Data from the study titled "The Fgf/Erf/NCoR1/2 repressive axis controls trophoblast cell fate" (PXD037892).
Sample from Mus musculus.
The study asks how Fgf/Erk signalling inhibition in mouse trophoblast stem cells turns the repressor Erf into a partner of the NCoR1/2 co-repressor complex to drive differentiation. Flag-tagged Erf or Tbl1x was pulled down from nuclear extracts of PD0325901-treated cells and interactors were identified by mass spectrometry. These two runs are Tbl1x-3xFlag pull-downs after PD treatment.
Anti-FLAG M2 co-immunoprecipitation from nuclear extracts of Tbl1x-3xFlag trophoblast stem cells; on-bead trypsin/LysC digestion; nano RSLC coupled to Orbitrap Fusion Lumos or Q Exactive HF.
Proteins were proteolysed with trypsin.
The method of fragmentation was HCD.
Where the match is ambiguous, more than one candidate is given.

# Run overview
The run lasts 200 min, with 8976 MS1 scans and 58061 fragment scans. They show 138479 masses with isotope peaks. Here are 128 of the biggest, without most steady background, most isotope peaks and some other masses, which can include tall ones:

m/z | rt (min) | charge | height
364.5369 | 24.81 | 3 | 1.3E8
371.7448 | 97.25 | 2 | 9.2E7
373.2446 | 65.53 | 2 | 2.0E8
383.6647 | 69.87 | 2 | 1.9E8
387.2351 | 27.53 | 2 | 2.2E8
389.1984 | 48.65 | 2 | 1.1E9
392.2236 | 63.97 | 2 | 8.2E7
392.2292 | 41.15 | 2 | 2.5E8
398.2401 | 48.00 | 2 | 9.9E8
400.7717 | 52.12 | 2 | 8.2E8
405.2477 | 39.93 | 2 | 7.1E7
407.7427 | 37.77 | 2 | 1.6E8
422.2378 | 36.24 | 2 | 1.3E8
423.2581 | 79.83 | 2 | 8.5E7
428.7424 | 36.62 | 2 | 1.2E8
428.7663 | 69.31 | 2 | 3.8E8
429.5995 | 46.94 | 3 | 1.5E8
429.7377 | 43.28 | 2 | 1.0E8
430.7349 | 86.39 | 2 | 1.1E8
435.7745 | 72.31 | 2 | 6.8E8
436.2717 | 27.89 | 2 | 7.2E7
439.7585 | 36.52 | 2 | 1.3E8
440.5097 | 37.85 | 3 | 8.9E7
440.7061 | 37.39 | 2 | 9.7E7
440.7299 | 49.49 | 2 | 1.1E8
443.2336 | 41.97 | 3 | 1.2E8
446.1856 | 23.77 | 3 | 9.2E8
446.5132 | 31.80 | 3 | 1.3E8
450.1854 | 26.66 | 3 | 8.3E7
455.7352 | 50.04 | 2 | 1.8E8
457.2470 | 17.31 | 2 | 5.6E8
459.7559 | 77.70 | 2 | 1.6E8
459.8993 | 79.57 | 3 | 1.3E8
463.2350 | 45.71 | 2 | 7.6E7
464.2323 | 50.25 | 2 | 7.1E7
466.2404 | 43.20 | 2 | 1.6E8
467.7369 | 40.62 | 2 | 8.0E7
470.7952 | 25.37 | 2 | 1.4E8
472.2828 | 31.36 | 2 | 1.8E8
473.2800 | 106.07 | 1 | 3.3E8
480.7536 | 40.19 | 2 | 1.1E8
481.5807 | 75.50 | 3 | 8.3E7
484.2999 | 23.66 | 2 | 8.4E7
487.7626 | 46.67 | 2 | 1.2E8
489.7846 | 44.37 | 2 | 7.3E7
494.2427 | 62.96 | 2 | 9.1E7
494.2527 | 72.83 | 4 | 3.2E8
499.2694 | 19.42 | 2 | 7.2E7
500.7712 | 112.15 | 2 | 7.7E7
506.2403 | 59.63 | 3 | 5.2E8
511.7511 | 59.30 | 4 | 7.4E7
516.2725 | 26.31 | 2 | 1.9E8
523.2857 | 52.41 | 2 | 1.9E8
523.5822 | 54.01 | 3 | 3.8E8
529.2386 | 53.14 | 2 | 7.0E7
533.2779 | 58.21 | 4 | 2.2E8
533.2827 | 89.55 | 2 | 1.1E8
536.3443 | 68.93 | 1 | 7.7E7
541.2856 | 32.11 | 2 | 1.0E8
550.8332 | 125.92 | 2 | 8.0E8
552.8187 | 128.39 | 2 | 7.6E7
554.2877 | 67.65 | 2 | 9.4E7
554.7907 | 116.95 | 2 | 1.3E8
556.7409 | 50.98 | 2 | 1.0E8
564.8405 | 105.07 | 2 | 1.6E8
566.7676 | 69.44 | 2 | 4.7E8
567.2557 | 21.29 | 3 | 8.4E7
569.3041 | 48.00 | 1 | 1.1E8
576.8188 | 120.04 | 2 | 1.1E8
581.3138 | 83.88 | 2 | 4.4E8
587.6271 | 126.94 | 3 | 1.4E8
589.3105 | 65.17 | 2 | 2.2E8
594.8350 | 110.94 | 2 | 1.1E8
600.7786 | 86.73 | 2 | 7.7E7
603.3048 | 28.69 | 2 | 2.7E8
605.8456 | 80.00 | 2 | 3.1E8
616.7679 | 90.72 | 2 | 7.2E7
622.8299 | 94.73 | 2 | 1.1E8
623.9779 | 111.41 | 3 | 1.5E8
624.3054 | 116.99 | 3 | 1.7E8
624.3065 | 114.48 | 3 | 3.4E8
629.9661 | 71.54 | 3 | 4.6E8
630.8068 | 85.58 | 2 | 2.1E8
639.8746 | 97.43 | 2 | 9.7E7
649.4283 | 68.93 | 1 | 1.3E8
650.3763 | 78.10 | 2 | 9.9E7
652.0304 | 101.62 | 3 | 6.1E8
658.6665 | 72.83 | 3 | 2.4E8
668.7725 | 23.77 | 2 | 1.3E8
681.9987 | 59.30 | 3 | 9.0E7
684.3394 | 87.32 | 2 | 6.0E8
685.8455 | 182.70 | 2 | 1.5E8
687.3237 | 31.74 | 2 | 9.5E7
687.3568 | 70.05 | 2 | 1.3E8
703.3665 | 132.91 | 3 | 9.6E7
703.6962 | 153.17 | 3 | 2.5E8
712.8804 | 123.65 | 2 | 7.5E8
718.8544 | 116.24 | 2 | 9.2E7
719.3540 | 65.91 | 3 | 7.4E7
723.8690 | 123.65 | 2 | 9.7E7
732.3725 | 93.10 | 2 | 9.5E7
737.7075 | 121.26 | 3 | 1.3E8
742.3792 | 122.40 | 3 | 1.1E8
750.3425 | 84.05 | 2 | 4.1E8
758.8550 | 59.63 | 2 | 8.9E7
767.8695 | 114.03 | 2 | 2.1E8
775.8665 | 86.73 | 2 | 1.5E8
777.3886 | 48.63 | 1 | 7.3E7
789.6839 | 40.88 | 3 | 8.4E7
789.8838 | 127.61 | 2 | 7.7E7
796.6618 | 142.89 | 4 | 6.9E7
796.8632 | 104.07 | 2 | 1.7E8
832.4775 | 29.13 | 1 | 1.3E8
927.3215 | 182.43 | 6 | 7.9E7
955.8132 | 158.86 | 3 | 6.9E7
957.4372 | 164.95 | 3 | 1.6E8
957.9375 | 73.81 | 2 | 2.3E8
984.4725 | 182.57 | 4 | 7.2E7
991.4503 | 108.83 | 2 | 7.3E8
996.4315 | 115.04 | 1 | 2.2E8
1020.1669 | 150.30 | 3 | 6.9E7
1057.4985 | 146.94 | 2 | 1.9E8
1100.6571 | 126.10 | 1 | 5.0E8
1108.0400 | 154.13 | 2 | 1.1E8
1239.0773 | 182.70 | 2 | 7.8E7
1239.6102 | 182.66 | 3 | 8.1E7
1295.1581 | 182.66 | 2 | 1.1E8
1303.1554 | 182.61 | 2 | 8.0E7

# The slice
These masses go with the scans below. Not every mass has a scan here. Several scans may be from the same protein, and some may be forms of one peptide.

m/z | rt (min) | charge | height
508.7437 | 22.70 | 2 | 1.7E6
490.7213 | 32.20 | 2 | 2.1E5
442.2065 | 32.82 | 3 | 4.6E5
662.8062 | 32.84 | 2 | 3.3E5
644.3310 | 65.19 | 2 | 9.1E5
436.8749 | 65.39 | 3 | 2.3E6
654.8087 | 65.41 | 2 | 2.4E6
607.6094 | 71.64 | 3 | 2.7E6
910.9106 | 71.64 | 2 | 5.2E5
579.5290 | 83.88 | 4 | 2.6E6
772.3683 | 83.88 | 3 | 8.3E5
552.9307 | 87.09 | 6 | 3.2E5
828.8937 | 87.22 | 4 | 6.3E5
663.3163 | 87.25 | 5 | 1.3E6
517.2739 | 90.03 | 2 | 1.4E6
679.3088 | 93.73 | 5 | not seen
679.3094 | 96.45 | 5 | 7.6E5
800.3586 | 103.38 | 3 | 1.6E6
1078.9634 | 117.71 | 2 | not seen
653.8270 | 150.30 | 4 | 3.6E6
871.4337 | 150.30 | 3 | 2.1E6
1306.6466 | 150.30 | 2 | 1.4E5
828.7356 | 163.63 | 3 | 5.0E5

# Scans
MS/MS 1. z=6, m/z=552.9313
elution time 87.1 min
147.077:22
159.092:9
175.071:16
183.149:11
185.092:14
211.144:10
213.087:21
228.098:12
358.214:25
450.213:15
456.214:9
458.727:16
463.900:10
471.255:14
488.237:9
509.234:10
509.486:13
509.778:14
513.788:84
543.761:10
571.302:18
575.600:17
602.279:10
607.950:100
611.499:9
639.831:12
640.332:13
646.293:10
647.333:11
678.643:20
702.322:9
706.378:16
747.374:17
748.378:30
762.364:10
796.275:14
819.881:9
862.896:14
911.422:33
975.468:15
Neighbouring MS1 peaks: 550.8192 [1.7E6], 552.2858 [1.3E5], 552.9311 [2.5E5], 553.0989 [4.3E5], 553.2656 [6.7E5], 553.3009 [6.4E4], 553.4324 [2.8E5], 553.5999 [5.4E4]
Assigned peaks: 358.214 is y(6)²⁺, 513.788 is y(9)²⁺ +PVD, 571.302 is y(10)²⁺ +D, 639.831 is y(11)²⁺ +H, 862.896 is y(15)²⁺, 575.600 is y(15)³⁺, 911.422 is y(16)²⁺ +P, 607.950 is y(16)³⁺, 646.293 is y(17)³⁺ +D, 678.643 is y(18)³⁺ +P, 702.322 is y(19)³⁺ +A, 175.071 is b(2) +SS, 147.077 is a(2), 183.149 is int. PL-CO, 185.092 is int. SP, 211.144 is int. PL, 213.087 is int. PD, 159.092 is imm. W, 640.332 is y(11)²⁺ isotope
Best candidate: SSSPTSHWKPLAPDPSDDEHDPVDSISRPR [high, 90%]

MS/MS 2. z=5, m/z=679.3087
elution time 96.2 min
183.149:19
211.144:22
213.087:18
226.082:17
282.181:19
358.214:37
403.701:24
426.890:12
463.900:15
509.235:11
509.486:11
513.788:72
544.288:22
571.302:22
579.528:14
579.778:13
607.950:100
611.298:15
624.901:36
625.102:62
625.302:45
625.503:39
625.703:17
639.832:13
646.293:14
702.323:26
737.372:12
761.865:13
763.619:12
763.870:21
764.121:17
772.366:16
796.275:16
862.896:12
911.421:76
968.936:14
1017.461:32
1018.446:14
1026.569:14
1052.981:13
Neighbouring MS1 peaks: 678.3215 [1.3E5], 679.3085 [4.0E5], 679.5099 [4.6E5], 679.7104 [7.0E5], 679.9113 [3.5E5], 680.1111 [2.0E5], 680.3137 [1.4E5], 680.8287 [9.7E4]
Assigned peaks: 358.214 is y(6)²⁺, 1026.569 is y(9) +PVD, 513.788 is y(9)²⁺, 571.302 is y(10)²⁺ +D, 639.832 is y(11)²⁺ +H, 426.890 is y(11)³⁺, 761.865 is y(13)²⁺ +DE, 862.896 is y(15)²⁺ +SD, 911.421 is y(16)²⁺ +P, 607.950 is y(16)³⁺, 968.936 is y(17)²⁺ +D, 646.293 is y(17)³⁺, 1017.461 is y(18)²⁺ +P, 1052.981 is y(19)²⁺ +A, 702.323 is y(19)³⁺, 772.366 is y(21)³⁺ +PL, 183.149 is int. PL-CO, 211.144 is int. PL, 213.087 is int. PD, 282.181 is int. PLA, 737.372 is int. PTSHWK
Best candidate: SSS[Phospho]PTSHWKPLAPDPSDDEHDPVDSISRPR [low, 40%]; alternatively S[Phospho]SSPTSHWKPLAPDPSDDEHDPVDSISRPR [very low, 15%]; alternatively SS[Phospho]SPTSHWKPLAPDPSDDEHDPVDSISRPR [very low, 10%]; alternatively SSSPTS[Phospho]HWKPLAPDPSDDEHDPVDSISRPR [very low, 10%]

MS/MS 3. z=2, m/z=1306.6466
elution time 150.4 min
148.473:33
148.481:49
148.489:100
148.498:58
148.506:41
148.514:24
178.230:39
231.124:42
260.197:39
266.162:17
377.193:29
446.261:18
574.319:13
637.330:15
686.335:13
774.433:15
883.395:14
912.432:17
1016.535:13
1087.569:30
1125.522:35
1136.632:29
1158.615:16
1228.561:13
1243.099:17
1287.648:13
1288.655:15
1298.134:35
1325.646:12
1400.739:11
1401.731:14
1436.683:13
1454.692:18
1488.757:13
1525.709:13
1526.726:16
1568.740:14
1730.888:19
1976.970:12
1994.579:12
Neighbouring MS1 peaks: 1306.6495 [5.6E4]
Assigned peaks: 260.197 is y(2) +LK, 446.261 is y(4) +AD, 574.319 is y(5) +Q, 774.433 is y(7) +SL, 1016.535 is y(9) +NQ, 1087.569 is y(10) +A, 1158.615 is y(11) +A, 1287.648 is y(12) +E, 1400.739 is y(13) +L, 266.162 is b(2) +KH, 637.330 is b(5) +ELE, 883.395 is b(7) +MD, 1125.522 is b(9) +LE, 1325.646 is b(11) +SL, 1454.692 is b(12) +E, 1525.709 is b(13) +A, 377.193 is b(3)-H2O, 1436.683 is b(12)-H2O, 1298.134 is prec-NH3²⁺, 1288.655 is y(12) isotope, 1401.731 is y(13) isotope
Best candidate: KHELEMDLESLEAANQSLQADLK [very high, 99%]

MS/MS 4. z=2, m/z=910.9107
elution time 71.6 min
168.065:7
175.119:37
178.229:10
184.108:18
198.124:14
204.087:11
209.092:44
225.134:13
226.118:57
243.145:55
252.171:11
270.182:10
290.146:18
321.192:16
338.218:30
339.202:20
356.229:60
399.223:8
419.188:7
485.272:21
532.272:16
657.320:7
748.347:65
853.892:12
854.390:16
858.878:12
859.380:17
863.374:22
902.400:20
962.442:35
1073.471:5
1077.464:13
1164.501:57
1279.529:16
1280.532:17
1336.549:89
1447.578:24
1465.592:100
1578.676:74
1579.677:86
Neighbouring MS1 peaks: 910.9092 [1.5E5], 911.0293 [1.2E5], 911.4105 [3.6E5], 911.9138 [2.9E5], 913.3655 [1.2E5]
Assigned peaks: 175.119 is y(1) +R, 290.146 is y(2) +D, 419.188 is y(3) +E, 532.272 is y(4) +L, 748.347 is y(6) +SE, 863.374 is y(7) +D, 962.442 is y(8) +V, 1077.464 is y(9) +D, 1164.501 is y(10) +S, 1279.529 is y(11) +D, 1336.549 is y(12) +G, 1465.592 is y(13) +E, 1578.676 is y(14) +L, 853.892 is y(15)²⁺ +K, 243.145 is b(2) +NK, 356.229 is b(3) +L, 485.272 is b(4) +E, 657.320 is b(6) +GD, 859.380 is b(8) +SD, 1073.471 is b(10) +VD, 1447.578 is y(13)-H2O, 225.134 is b(2)-H2O, 226.118 is b(2)-NH3, 338.218 is b(3)-H2O, 339.202 is b(3)-NH3, 902.400 is prec-NH3²⁺, 854.390 is y(15)²⁺ isotope, 1280.532 is y(11) isotope, 1579.677 is y(14) isotope
Best candidate: NKLEGDSDVDSELEDR [very high, 99%]

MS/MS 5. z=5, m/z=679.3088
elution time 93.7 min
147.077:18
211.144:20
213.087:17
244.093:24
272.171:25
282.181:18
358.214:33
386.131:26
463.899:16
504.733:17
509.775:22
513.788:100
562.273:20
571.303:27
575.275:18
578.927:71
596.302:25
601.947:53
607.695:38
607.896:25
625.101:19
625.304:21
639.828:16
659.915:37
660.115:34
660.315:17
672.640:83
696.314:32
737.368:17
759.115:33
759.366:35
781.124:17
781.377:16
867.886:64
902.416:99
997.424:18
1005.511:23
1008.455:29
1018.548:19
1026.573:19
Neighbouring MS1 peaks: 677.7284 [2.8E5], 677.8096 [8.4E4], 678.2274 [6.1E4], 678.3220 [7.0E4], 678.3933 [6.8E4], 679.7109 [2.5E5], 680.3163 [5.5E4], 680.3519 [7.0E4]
Relative to scan 1, the neutral mass is about 79.96 Da heavier. The peaks in common include scan 1's y(6)²⁺, y(9)²⁺, y(10)²⁺ and y(11)²⁺.
Assigned peaks: 272.171 is y(2) +PR, 358.214 is y(6)²⁺, 1026.573 is y(9) +PVD, 513.788 is y(9)²⁺, 571.303 is y(10)²⁺ +D, 639.828 is y(11)²⁺ +H, 902.416 is y(16)-H3PO4²⁺, 1008.455 is y(18)-H3PO4²⁺, 244.093 is b(3)-H2O, 737.368 is b(14)-H2O²⁺, 147.077 is a(2), 282.181 is int. PLA
Best candidate: SSSPTSHWKPLAPDPS[Phospho]DDEHDPVDSISRPR [low, 55%]

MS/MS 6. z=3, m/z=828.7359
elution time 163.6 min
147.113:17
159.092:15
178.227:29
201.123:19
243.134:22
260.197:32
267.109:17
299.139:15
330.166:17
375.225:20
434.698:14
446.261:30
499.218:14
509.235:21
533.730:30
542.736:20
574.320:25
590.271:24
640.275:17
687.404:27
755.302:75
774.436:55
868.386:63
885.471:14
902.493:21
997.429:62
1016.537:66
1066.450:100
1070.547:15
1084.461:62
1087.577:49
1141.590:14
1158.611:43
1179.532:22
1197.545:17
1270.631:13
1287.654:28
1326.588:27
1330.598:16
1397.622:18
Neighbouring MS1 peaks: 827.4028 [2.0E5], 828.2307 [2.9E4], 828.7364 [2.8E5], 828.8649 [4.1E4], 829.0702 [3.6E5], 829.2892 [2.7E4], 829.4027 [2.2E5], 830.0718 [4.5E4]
Relative to scan 3, this peptide measures about 128.09 Da lighter. The peaks in common include scan 3's y(2), y(4), y(5), y(7), y(9), y(10), y(11) and y(12). Moved by the same mass: that scan's b(5) to 509.235 (b(4) here), b(7) to 755.302 (b(6) here), b(9) to 997.429 (b(8) here), b(11) to 1197.545 (b(10) here), b(12) to 1326.588 (b(11) here).
Assigned peaks: 147.113 is y(1) +K, 260.197 is y(2) +L, 375.225 is y(3) +D, 446.261 is y(4) +A, 574.320 is y(5) +Q, 687.404 is y(6) +L, 774.436 is y(7) +S, 902.493 is y(8) +Q, 1016.537 is y(9) +N, 1087.577 is y(10) +A, 1158.611 is y(11) +A, 1287.654 is y(12) +E, 267.109 is b(2) +HE, 509.235 is b(4) +LE, 640.275 is b(5) +M, 755.302 is b(6) +D, 868.386 is b(7) +L, 434.698 is b(7)²⁺, 997.429 is b(8) +E, 499.218 is b(8)²⁺, 1084.461 is b(9) +S, 542.736 is b(9)²⁺, 1197.545 is b(10) +L, 1326.588 is b(11) +E, 1397.622 is b(12) +A, 885.471 is y(8)-NH3, 1070.547 is y(10)-NH3, 1141.590 is y(11)-NH3, 1270.631 is y(12)-NH3, 1066.450 is b(9)-H2O, 533.730 is b(9)-H2O²⁺, 1179.532 is b(10)-H2O, 590.271 is b(10)-H2O²⁺, 201.123 is int. SL, 243.134 is int. EL, 330.166 is int. LES
Best candidate: HELEMDLESLEAANQSLQADLK [very high, 99%]

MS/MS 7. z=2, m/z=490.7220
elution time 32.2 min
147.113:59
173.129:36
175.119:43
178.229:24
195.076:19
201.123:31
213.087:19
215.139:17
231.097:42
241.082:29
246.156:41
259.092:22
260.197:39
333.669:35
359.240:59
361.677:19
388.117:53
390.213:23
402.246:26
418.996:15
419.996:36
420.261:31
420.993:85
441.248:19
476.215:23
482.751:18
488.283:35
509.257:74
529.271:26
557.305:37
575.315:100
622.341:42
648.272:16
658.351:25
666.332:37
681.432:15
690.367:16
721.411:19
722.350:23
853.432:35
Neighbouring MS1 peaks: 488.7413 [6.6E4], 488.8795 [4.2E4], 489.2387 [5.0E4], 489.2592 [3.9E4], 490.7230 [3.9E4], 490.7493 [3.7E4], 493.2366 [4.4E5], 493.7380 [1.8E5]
Assigned peaks: 175.119 is y(1) +R, 246.156 is y(2) +A, 359.240 is y(3) +L, 488.283 is y(4) +E, 575.315 is y(5) +S, 722.350 is y(6) +M[Oxidation], 361.677 is y(6)²⁺, 259.092 is b(2) +EE, 557.305 is y(5)-H2O, 658.351 is y(6)-CH4SO, 241.082 is b(2)-H2O, 388.117 is b(3)-H2O, 231.097 is a(2)
Best candidate: EEM[Oxidation]SELAR [very high, 99%]

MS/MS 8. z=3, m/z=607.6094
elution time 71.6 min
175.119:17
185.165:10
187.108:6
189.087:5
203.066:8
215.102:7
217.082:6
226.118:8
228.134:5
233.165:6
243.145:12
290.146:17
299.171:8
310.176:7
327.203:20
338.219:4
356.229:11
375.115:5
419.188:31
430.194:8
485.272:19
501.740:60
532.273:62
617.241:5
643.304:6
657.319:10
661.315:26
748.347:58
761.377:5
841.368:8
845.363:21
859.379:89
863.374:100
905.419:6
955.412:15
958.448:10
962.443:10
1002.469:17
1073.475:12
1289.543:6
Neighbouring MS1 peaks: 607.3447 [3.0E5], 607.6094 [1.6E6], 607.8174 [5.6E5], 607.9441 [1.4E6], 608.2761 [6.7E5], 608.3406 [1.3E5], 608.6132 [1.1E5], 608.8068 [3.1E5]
The same neutral mass as scan 4, at another charge and at about the same time. The peaks in common include that scan's b(10), y(1), y(2), y(3), y(4), y(6), y(7) and y(8).
Assigned peaks: 175.119 is y(1) +R, 290.146 is y(2) +D, 419.188 is y(3) +E, 532.273 is y(4) +L, 661.315 is y(5) +E, 748.347 is y(6) +S, 863.374 is y(7) +D, 962.443 is y(8) +V, 243.145 is b(2) +NK, 356.229 is b(3) +L, 485.272 is b(4) +E, 657.319 is b(6) +GD, 859.379 is b(8) +SD, 430.194 is b(8)²⁺, 958.448 is b(9) +V, 1073.475 is b(10) +D, 1289.543 is b(12) +SE, 643.304 is y(5)-H2O, 845.363 is y(7)-H2O, 226.118 is b(2)-NH3, 338.219 is b(3)-H2O, 841.368 is b(8)-H2O, 187.108 is int. DV-CO, 189.087 is int. SE-CO, 203.066 is int. DS, 215.102 is int. DV, 217.082 is int. SE, 375.115 is int. GDSD
Best candidate: NKLEGDSDVDSELEDR [very high, 99%]

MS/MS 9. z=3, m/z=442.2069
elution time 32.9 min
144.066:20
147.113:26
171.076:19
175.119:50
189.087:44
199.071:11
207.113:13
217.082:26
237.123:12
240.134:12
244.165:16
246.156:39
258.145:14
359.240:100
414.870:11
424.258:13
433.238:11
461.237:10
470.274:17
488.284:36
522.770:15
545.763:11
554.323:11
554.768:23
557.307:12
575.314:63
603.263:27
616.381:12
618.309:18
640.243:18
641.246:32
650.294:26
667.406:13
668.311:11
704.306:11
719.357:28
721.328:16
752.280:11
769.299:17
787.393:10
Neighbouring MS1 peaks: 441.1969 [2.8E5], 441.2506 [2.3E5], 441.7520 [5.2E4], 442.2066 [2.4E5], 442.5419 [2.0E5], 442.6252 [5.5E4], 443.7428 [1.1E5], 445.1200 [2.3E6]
Against scan 7, this peptide measures about 344.17 Da heavier. Shared peaks include scan 7's y(1), y(2), y(3), y(4) and y(5). Shifted by that mass: that scan's b(2) to 603.263 (b(5) here).
Assigned peaks: 175.119 is y(1) +R, 246.156 is y(2) +A, 359.240 is y(3) +L, 488.284 is y(4) +E, 575.314 is y(5) +S, 554.768 is y(9)²⁺, 217.082 is b(2) +DT, 603.263 is b(5) +KEE, 470.274 is y(4)-H2O, 557.307 is y(5)-H2O, 787.393 is y(7)-CH4SO, 522.770 is y(9)-CH4SO²⁺, 545.763 is y(9)-H2O²⁺, 199.071 is b(2)-H2O, 189.087 is a(2), 240.134 is int. KE-H2O, 258.145 is int. KE
Best candidate: DTKEEM[Oxidation]SELAR [very high, 99%]

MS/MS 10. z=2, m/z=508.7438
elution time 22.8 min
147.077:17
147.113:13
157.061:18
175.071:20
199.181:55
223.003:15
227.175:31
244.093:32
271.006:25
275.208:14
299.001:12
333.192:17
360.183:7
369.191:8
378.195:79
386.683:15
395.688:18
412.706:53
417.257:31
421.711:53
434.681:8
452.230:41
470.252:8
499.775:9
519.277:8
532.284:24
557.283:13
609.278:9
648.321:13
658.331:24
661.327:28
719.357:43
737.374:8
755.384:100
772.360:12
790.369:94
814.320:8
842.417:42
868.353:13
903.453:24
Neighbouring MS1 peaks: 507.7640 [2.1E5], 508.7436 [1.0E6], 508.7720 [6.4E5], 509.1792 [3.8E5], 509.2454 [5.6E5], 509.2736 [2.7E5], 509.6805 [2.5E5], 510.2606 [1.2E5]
Assigned peaks: 147.113 is y(1) +K, 333.192 is y(2) +W, 470.252 is y(3) +H, 557.283 is y(4) +S, 658.331 is y(5) +T, 755.384 is y(6) +P, 378.195 is y(6)²⁺, 842.417 is y(7) +S, 421.711 is y(7)²⁺, 175.071 is b(2) +SS, 737.374 is y(6)-H2O, 369.191 is y(6)-H2O²⁺, 412.706 is y(7)-H2O²⁺, 157.061 is b(2)-H2O, 244.093 is b(3)-H2O, 147.077 is a(2), 609.278 is int. PTSHW
Best candidate: SSSPTSHWK [very high, 99%]

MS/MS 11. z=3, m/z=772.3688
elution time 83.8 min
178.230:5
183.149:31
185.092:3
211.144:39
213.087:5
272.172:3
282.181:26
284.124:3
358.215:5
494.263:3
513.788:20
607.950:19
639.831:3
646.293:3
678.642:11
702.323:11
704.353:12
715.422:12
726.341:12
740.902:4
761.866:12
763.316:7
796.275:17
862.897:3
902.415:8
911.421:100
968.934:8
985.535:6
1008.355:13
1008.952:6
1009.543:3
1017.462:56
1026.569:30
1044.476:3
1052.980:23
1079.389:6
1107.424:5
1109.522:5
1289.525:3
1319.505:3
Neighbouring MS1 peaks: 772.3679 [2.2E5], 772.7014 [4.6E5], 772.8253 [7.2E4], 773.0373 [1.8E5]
Compared with scan 1, this peptide measures about 997.46 Da lighter. Shared peaks include scan 1's y(6)²⁺, y(9)²⁺, y(11)²⁺, y(15)²⁺, y(16)²⁺, y(18)³⁺ and y(19)³⁺.
Assigned peaks: 272.172 is y(2) +PR, 715.422 is y(6), 358.215 is y(6)²⁺, 1026.569 is y(9) +PVD, 513.788 is y(9)²⁺, 639.831 is y(11)²⁺ +HD, 704.353 is y(12)²⁺ +E, 761.866 is y(13)²⁺ +D, 862.897 is y(15)²⁺ +SD, 911.421 is y(16)²⁺ +P, 968.934 is y(17)²⁺ +D, 1017.462 is y(18)²⁺ +P, 678.642 is y(18)³⁺, 1052.980 is y(19)²⁺ +A, 702.323 is y(19)³⁺, 1109.522 is y(20)²⁺ +L, 211.144 is b(2) +PL, 282.181 is b(3) +A, 494.263 is b(5) +PD, 1289.525 is b(12), 1009.543 is y(9)-NH3, 902.415 is y(16)-H2O²⁺, 1008.952 is y(18)-NH3²⁺, 1044.476 is y(19)-NH3²⁺, 183.149 is a(2), 185.092 is int. PS, 213.087 is int. PD, 284.124 is int. APD
Best candidate: PLAPDPSDDEHDPVDSISRPR [very high, 99%]

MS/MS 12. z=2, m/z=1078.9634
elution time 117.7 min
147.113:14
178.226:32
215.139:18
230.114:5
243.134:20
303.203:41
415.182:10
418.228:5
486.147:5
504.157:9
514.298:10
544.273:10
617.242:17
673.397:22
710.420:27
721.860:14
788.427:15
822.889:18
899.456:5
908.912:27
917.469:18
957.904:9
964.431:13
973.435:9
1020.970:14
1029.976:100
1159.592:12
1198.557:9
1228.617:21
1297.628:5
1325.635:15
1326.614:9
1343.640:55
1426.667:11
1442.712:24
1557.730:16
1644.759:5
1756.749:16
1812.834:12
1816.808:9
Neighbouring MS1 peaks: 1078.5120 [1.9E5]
Assigned peaks: 147.113 is y(1) +K, 303.203 is y(3) +GV, 418.228 is y(4) +D, 673.397 is y(6) +RV, 788.427 is y(7) +D, 917.469 is y(8) +E, 1159.592 is y(10) +EL, 957.904 is y(17)²⁺, 243.134 is b(2) +LE, 415.182 is b(4) +GD, 617.242 is b(6) +SD, 899.456 is y(8)-H2O, 1228.617 is y(11)-H3PO4, 1343.640 is y(12)-H3PO4, 1442.712 is y(13)-H3PO4, 721.860 is y(13)-H3PO4²⁺, 1557.730 is y(14)-H3PO4, 1644.759 is y(15)-H3PO4, 822.889 is y(15)-H3PO4²⁺, 1816.808 is y(17)-H3PO4, 908.912 is y(17)-H3PO4²⁺, 973.435 is y(18)-H3PO4²⁺, 1756.749 is b(16)-H3PO4, 215.139 is a(2), 1029.976 is prec-H3PO4²⁺
Best candidate: LEGDSDVDS[Phospho]ELEDRVDGVK [very high, 99%]

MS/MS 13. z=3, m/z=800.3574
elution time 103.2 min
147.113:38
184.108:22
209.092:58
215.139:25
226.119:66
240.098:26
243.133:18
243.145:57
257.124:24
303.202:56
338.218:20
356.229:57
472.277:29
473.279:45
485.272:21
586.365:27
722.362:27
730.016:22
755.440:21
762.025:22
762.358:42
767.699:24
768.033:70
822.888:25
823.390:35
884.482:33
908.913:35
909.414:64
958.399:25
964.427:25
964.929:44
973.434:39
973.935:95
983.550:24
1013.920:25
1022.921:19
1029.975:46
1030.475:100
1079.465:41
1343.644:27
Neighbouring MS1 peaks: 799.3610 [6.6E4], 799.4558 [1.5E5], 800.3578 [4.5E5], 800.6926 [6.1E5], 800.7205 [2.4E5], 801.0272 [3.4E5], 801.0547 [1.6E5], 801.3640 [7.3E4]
Against scan 12, this peptide measures about 242.14 Da heavier. Recurring here: that scan's y(1) and y(3). Shifted by that mass: scan 12's b(2) to 485.272 (b(4) here).
Assigned peaks: 147.113 is y(1) +K, 303.202 is y(3) +GV, 243.145 is b(2) +NK, 356.229 is b(3) +L, 485.272 is b(4) +E, 1343.644 is y(12)-H3PO4, 822.888 is y(15)-H3PO4²⁺, 908.913 is y(17)-H3PO4²⁺, 973.434 is y(18)-H3PO4²⁺, 1029.975 is y(19)-H3PO4²⁺, 226.119 is b(2)-NH3, 338.218 is b(3)-H2O, 767.699 is prec-H3PO4³⁺, 823.390 is y(15)-H3PO4²⁺ isotope, 909.414 is y(17)-H3PO4²⁺ isotope, 1030.475 is y(19)-H3PO4²⁺ isotope
Best candidate: NKLEGDSDVDS[Phospho]ELEDRVDGVK [low, 55%]; alternatively NKLEGDS[Phospho]DVDSELEDRVDGVK [very low, 20%]

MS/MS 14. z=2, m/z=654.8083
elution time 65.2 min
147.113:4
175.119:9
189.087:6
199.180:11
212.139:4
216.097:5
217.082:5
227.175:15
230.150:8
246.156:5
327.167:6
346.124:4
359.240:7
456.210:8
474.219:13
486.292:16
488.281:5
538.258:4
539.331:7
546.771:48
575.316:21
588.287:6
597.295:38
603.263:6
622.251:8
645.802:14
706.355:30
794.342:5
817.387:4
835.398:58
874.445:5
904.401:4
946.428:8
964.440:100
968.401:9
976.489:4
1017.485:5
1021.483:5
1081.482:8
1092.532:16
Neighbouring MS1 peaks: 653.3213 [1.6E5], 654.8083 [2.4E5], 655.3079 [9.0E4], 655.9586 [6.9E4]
Compared with scan 9, this peptide measures about 16.00 Da lighter. Shared peaks include scan 9's b(2), b(5), y(1), y(2), y(3), y(4) and y(5). Moved by the same mass, divided by the ion's charge: scan 9's y(9)²⁺ to 546.771.
Assigned peaks: 175.119 is y(1) +R, 246.156 is y(2) +A, 359.240 is y(3) +L, 488.281 is y(4) +E, 575.316 is y(5) +S, 706.355 is y(6) +M, 835.398 is y(7) +E, 964.440 is y(8) +E, 1092.532 is y(9) +K, 546.771 is y(9)²⁺, 597.295 is y(10)²⁺ +T, 217.082 is b(2) +DT, 474.219 is b(4) +KE, 603.263 is b(5) +E, 817.387 is y(7)-H2O, 946.428 is y(8)-H2O, 538.258 is y(9)-NH3²⁺, 588.287 is y(10)-H2O²⁺, 327.167 is b(3)-H2O, 456.210 is b(4)-H2O, 189.087 is a(2), 645.802 is prec-H2O²⁺, 212.139 is int. TK-H2O, 230.150 is int. TK
Best candidate: DTKEEMSELAR [very high, 99%]

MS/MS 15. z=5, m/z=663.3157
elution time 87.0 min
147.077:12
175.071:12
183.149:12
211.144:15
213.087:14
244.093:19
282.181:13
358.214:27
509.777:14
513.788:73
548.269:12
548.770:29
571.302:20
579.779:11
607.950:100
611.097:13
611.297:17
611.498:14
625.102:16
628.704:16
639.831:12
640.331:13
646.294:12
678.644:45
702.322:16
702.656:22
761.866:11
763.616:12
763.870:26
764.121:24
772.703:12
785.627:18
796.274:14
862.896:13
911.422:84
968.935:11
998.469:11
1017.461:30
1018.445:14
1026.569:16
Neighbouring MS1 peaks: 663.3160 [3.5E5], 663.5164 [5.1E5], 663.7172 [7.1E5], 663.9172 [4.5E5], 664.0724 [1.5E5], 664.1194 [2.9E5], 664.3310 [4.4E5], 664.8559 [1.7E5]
The same neutral mass as scan 1, in a different charge state and at about the same time. Shared peaks include scan 1's y(10)²⁺, y(11)²⁺, y(15)²⁺, y(16)²⁺, y(16)³⁺, y(17)³⁺, y(18)³⁺ and y(19)³⁺.
Assigned peaks: 358.214 is y(6)²⁺, 1026.569 is y(9) +PVD, 513.788 is y(9)²⁺, 571.302 is y(10)²⁺ +D, 639.831 is y(11)²⁺ +H, 761.866 is y(13)²⁺ +DE, 862.896 is y(15)²⁺ +SD, 911.422 is y(16)²⁺ +P, 607.950 is y(16)³⁺, 968.935 is y(17)²⁺ +D, 646.294 is y(17)³⁺, 1017.461 is y(18)²⁺ +P, 678.644 is y(18)³⁺, 702.322 is y(19)³⁺ +A, 611.097 is y(27)⁵⁺, 175.071 is b(2) +SS, 998.469 is b(9), 548.269 is b(10)²⁺ +P, 640.331 is b(12)²⁺ +LA, 244.093 is b(3)-H2O, 147.077 is a(2), 183.149 is int. PL-CO, 211.144 is int. PL, 213.087 is int. PD, 282.181 is int. PLA, 611.297 is y(27)⁵⁺ isotope, 611.498 is y(27)⁵⁺ 2nd isotope, 702.656 is y(19)³⁺ isotope
Best candidate: SSSPTSHWKPLAPDPSDDEHDPVDSISRPR [high, 90%]

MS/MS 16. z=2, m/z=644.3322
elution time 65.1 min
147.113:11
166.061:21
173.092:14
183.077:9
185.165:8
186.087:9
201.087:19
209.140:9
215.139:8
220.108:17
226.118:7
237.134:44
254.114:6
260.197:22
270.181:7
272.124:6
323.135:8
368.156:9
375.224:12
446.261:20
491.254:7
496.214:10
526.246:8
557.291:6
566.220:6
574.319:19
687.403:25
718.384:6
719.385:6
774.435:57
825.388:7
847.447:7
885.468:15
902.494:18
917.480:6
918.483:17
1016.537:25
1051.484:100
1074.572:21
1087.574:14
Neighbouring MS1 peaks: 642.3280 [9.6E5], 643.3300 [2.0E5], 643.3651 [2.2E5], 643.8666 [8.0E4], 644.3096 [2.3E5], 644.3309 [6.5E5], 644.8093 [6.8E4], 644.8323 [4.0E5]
Compared with scan 6, the neutral mass is about 1196.54 Da lighter. Recurring here: that scan's y(3), y(4), y(5), y(6), y(7), y(8), y(9) and y(10). Moved by the same mass: that scan's b(12) to 201.087 (b(2) here).
Assigned peaks: 147.113 is y(1) +K, 260.197 is y(2) +L, 375.224 is y(3) +D, 446.261 is y(4) +A, 574.319 is y(5) +Q, 687.403 is y(6) +L, 774.435 is y(7) +S, 902.494 is y(8) +Q, 1016.537 is y(9) +N, 1087.574 is y(10) +A, 201.087 is b(2) +EA, 272.124 is b(3) +A, 557.291 is y(5)-NH3, 885.468 is y(8)-NH3, 183.077 is b(2)-H2O, 254.114 is b(3)-H2O, 368.156 is b(4)-H2O, 496.214 is b(5)-H2O, 173.092 is a(2), 186.087 is int. AN
Best candidate: EAANQSLQADLK [very high, 99%]

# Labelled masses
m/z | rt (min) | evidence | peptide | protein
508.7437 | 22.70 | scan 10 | SSSPTSHWK | Myo18a
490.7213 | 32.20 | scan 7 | EEM[Oxidation]SELAR | Myo18a
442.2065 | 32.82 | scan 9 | DTKEEM[Oxidation]SELAR | Myo18a
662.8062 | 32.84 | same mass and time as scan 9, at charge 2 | DTKEEM[Oxidation]SELAR | Myo18a
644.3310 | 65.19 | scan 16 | EAANQSLQADLK | Myo18a
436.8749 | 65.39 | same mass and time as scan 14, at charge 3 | DTKEEMSELAR | Myo18a
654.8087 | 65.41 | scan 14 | DTKEEMSELAR | Myo18a
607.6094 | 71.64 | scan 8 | NKLEGDSDVDSELEDR | Myo18a
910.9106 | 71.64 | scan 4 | NKLEGDSDVDSELEDR | Myo18a
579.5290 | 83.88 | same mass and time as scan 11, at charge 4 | PLAPDPSDDEHDPVDSISRPR | Myo18a
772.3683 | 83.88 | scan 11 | PLAPDPSDDEHDPVDSISRPR | Myo18a
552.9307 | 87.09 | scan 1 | SSSPTSHWKPLAPDPSDDEHDPVDSISRPR | Myo18a
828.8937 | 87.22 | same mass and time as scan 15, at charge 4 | SSSPTSHWKPLAPDPSDDEHDPVDSISRPR | Myo18a
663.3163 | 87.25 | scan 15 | SSSPTSHWKPLAPDPSDDEHDPVDSISRPR | Myo18a
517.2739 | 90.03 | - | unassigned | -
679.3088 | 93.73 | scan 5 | SSSPTSHWKPLAPDPS[Phospho]DDEHDPVDSISRPR (uncertain) | Myo18a, if the peptide is right
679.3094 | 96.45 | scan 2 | SSS[Phospho]PTSHWKPLAPDPSDDEHDPVDSISRPR (only a guess) | Myo18a, if the peptide is right
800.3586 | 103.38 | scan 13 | NKLEGDSDVDS[Phospho]ELEDRVDGVK (uncertain) | Myo18a, if the peptide is right
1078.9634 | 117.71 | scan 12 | LEGDSDVDS[Phospho]ELEDRVDGVK | Myo18a
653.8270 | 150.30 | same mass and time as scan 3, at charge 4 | KHELEMDLESLEAANQSLQADLK | Myo18a
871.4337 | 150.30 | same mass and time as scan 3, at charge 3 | KHELEMDLESLEAANQSLQADLK | Myo18a
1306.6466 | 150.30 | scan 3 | KHELEMDLESLEAANQSLQADLK | Myo18a
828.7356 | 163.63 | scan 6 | HELEMDLESLEAANQSLQADLK | Myo18a

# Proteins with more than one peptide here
- Scans 1, 3, 4, 6, 7, 8, 9, 10, 11, 12, 14, 15 and 16: 10 peptides of Unconventional myosin-XVIIIa (Myo18a, Q9JMH9). These scans cover residues 1878-1888, 1897-1919, 1960-1980 and 2001-2030 of its 2050 residues. Scans 2, 5 and 13 may belong here too.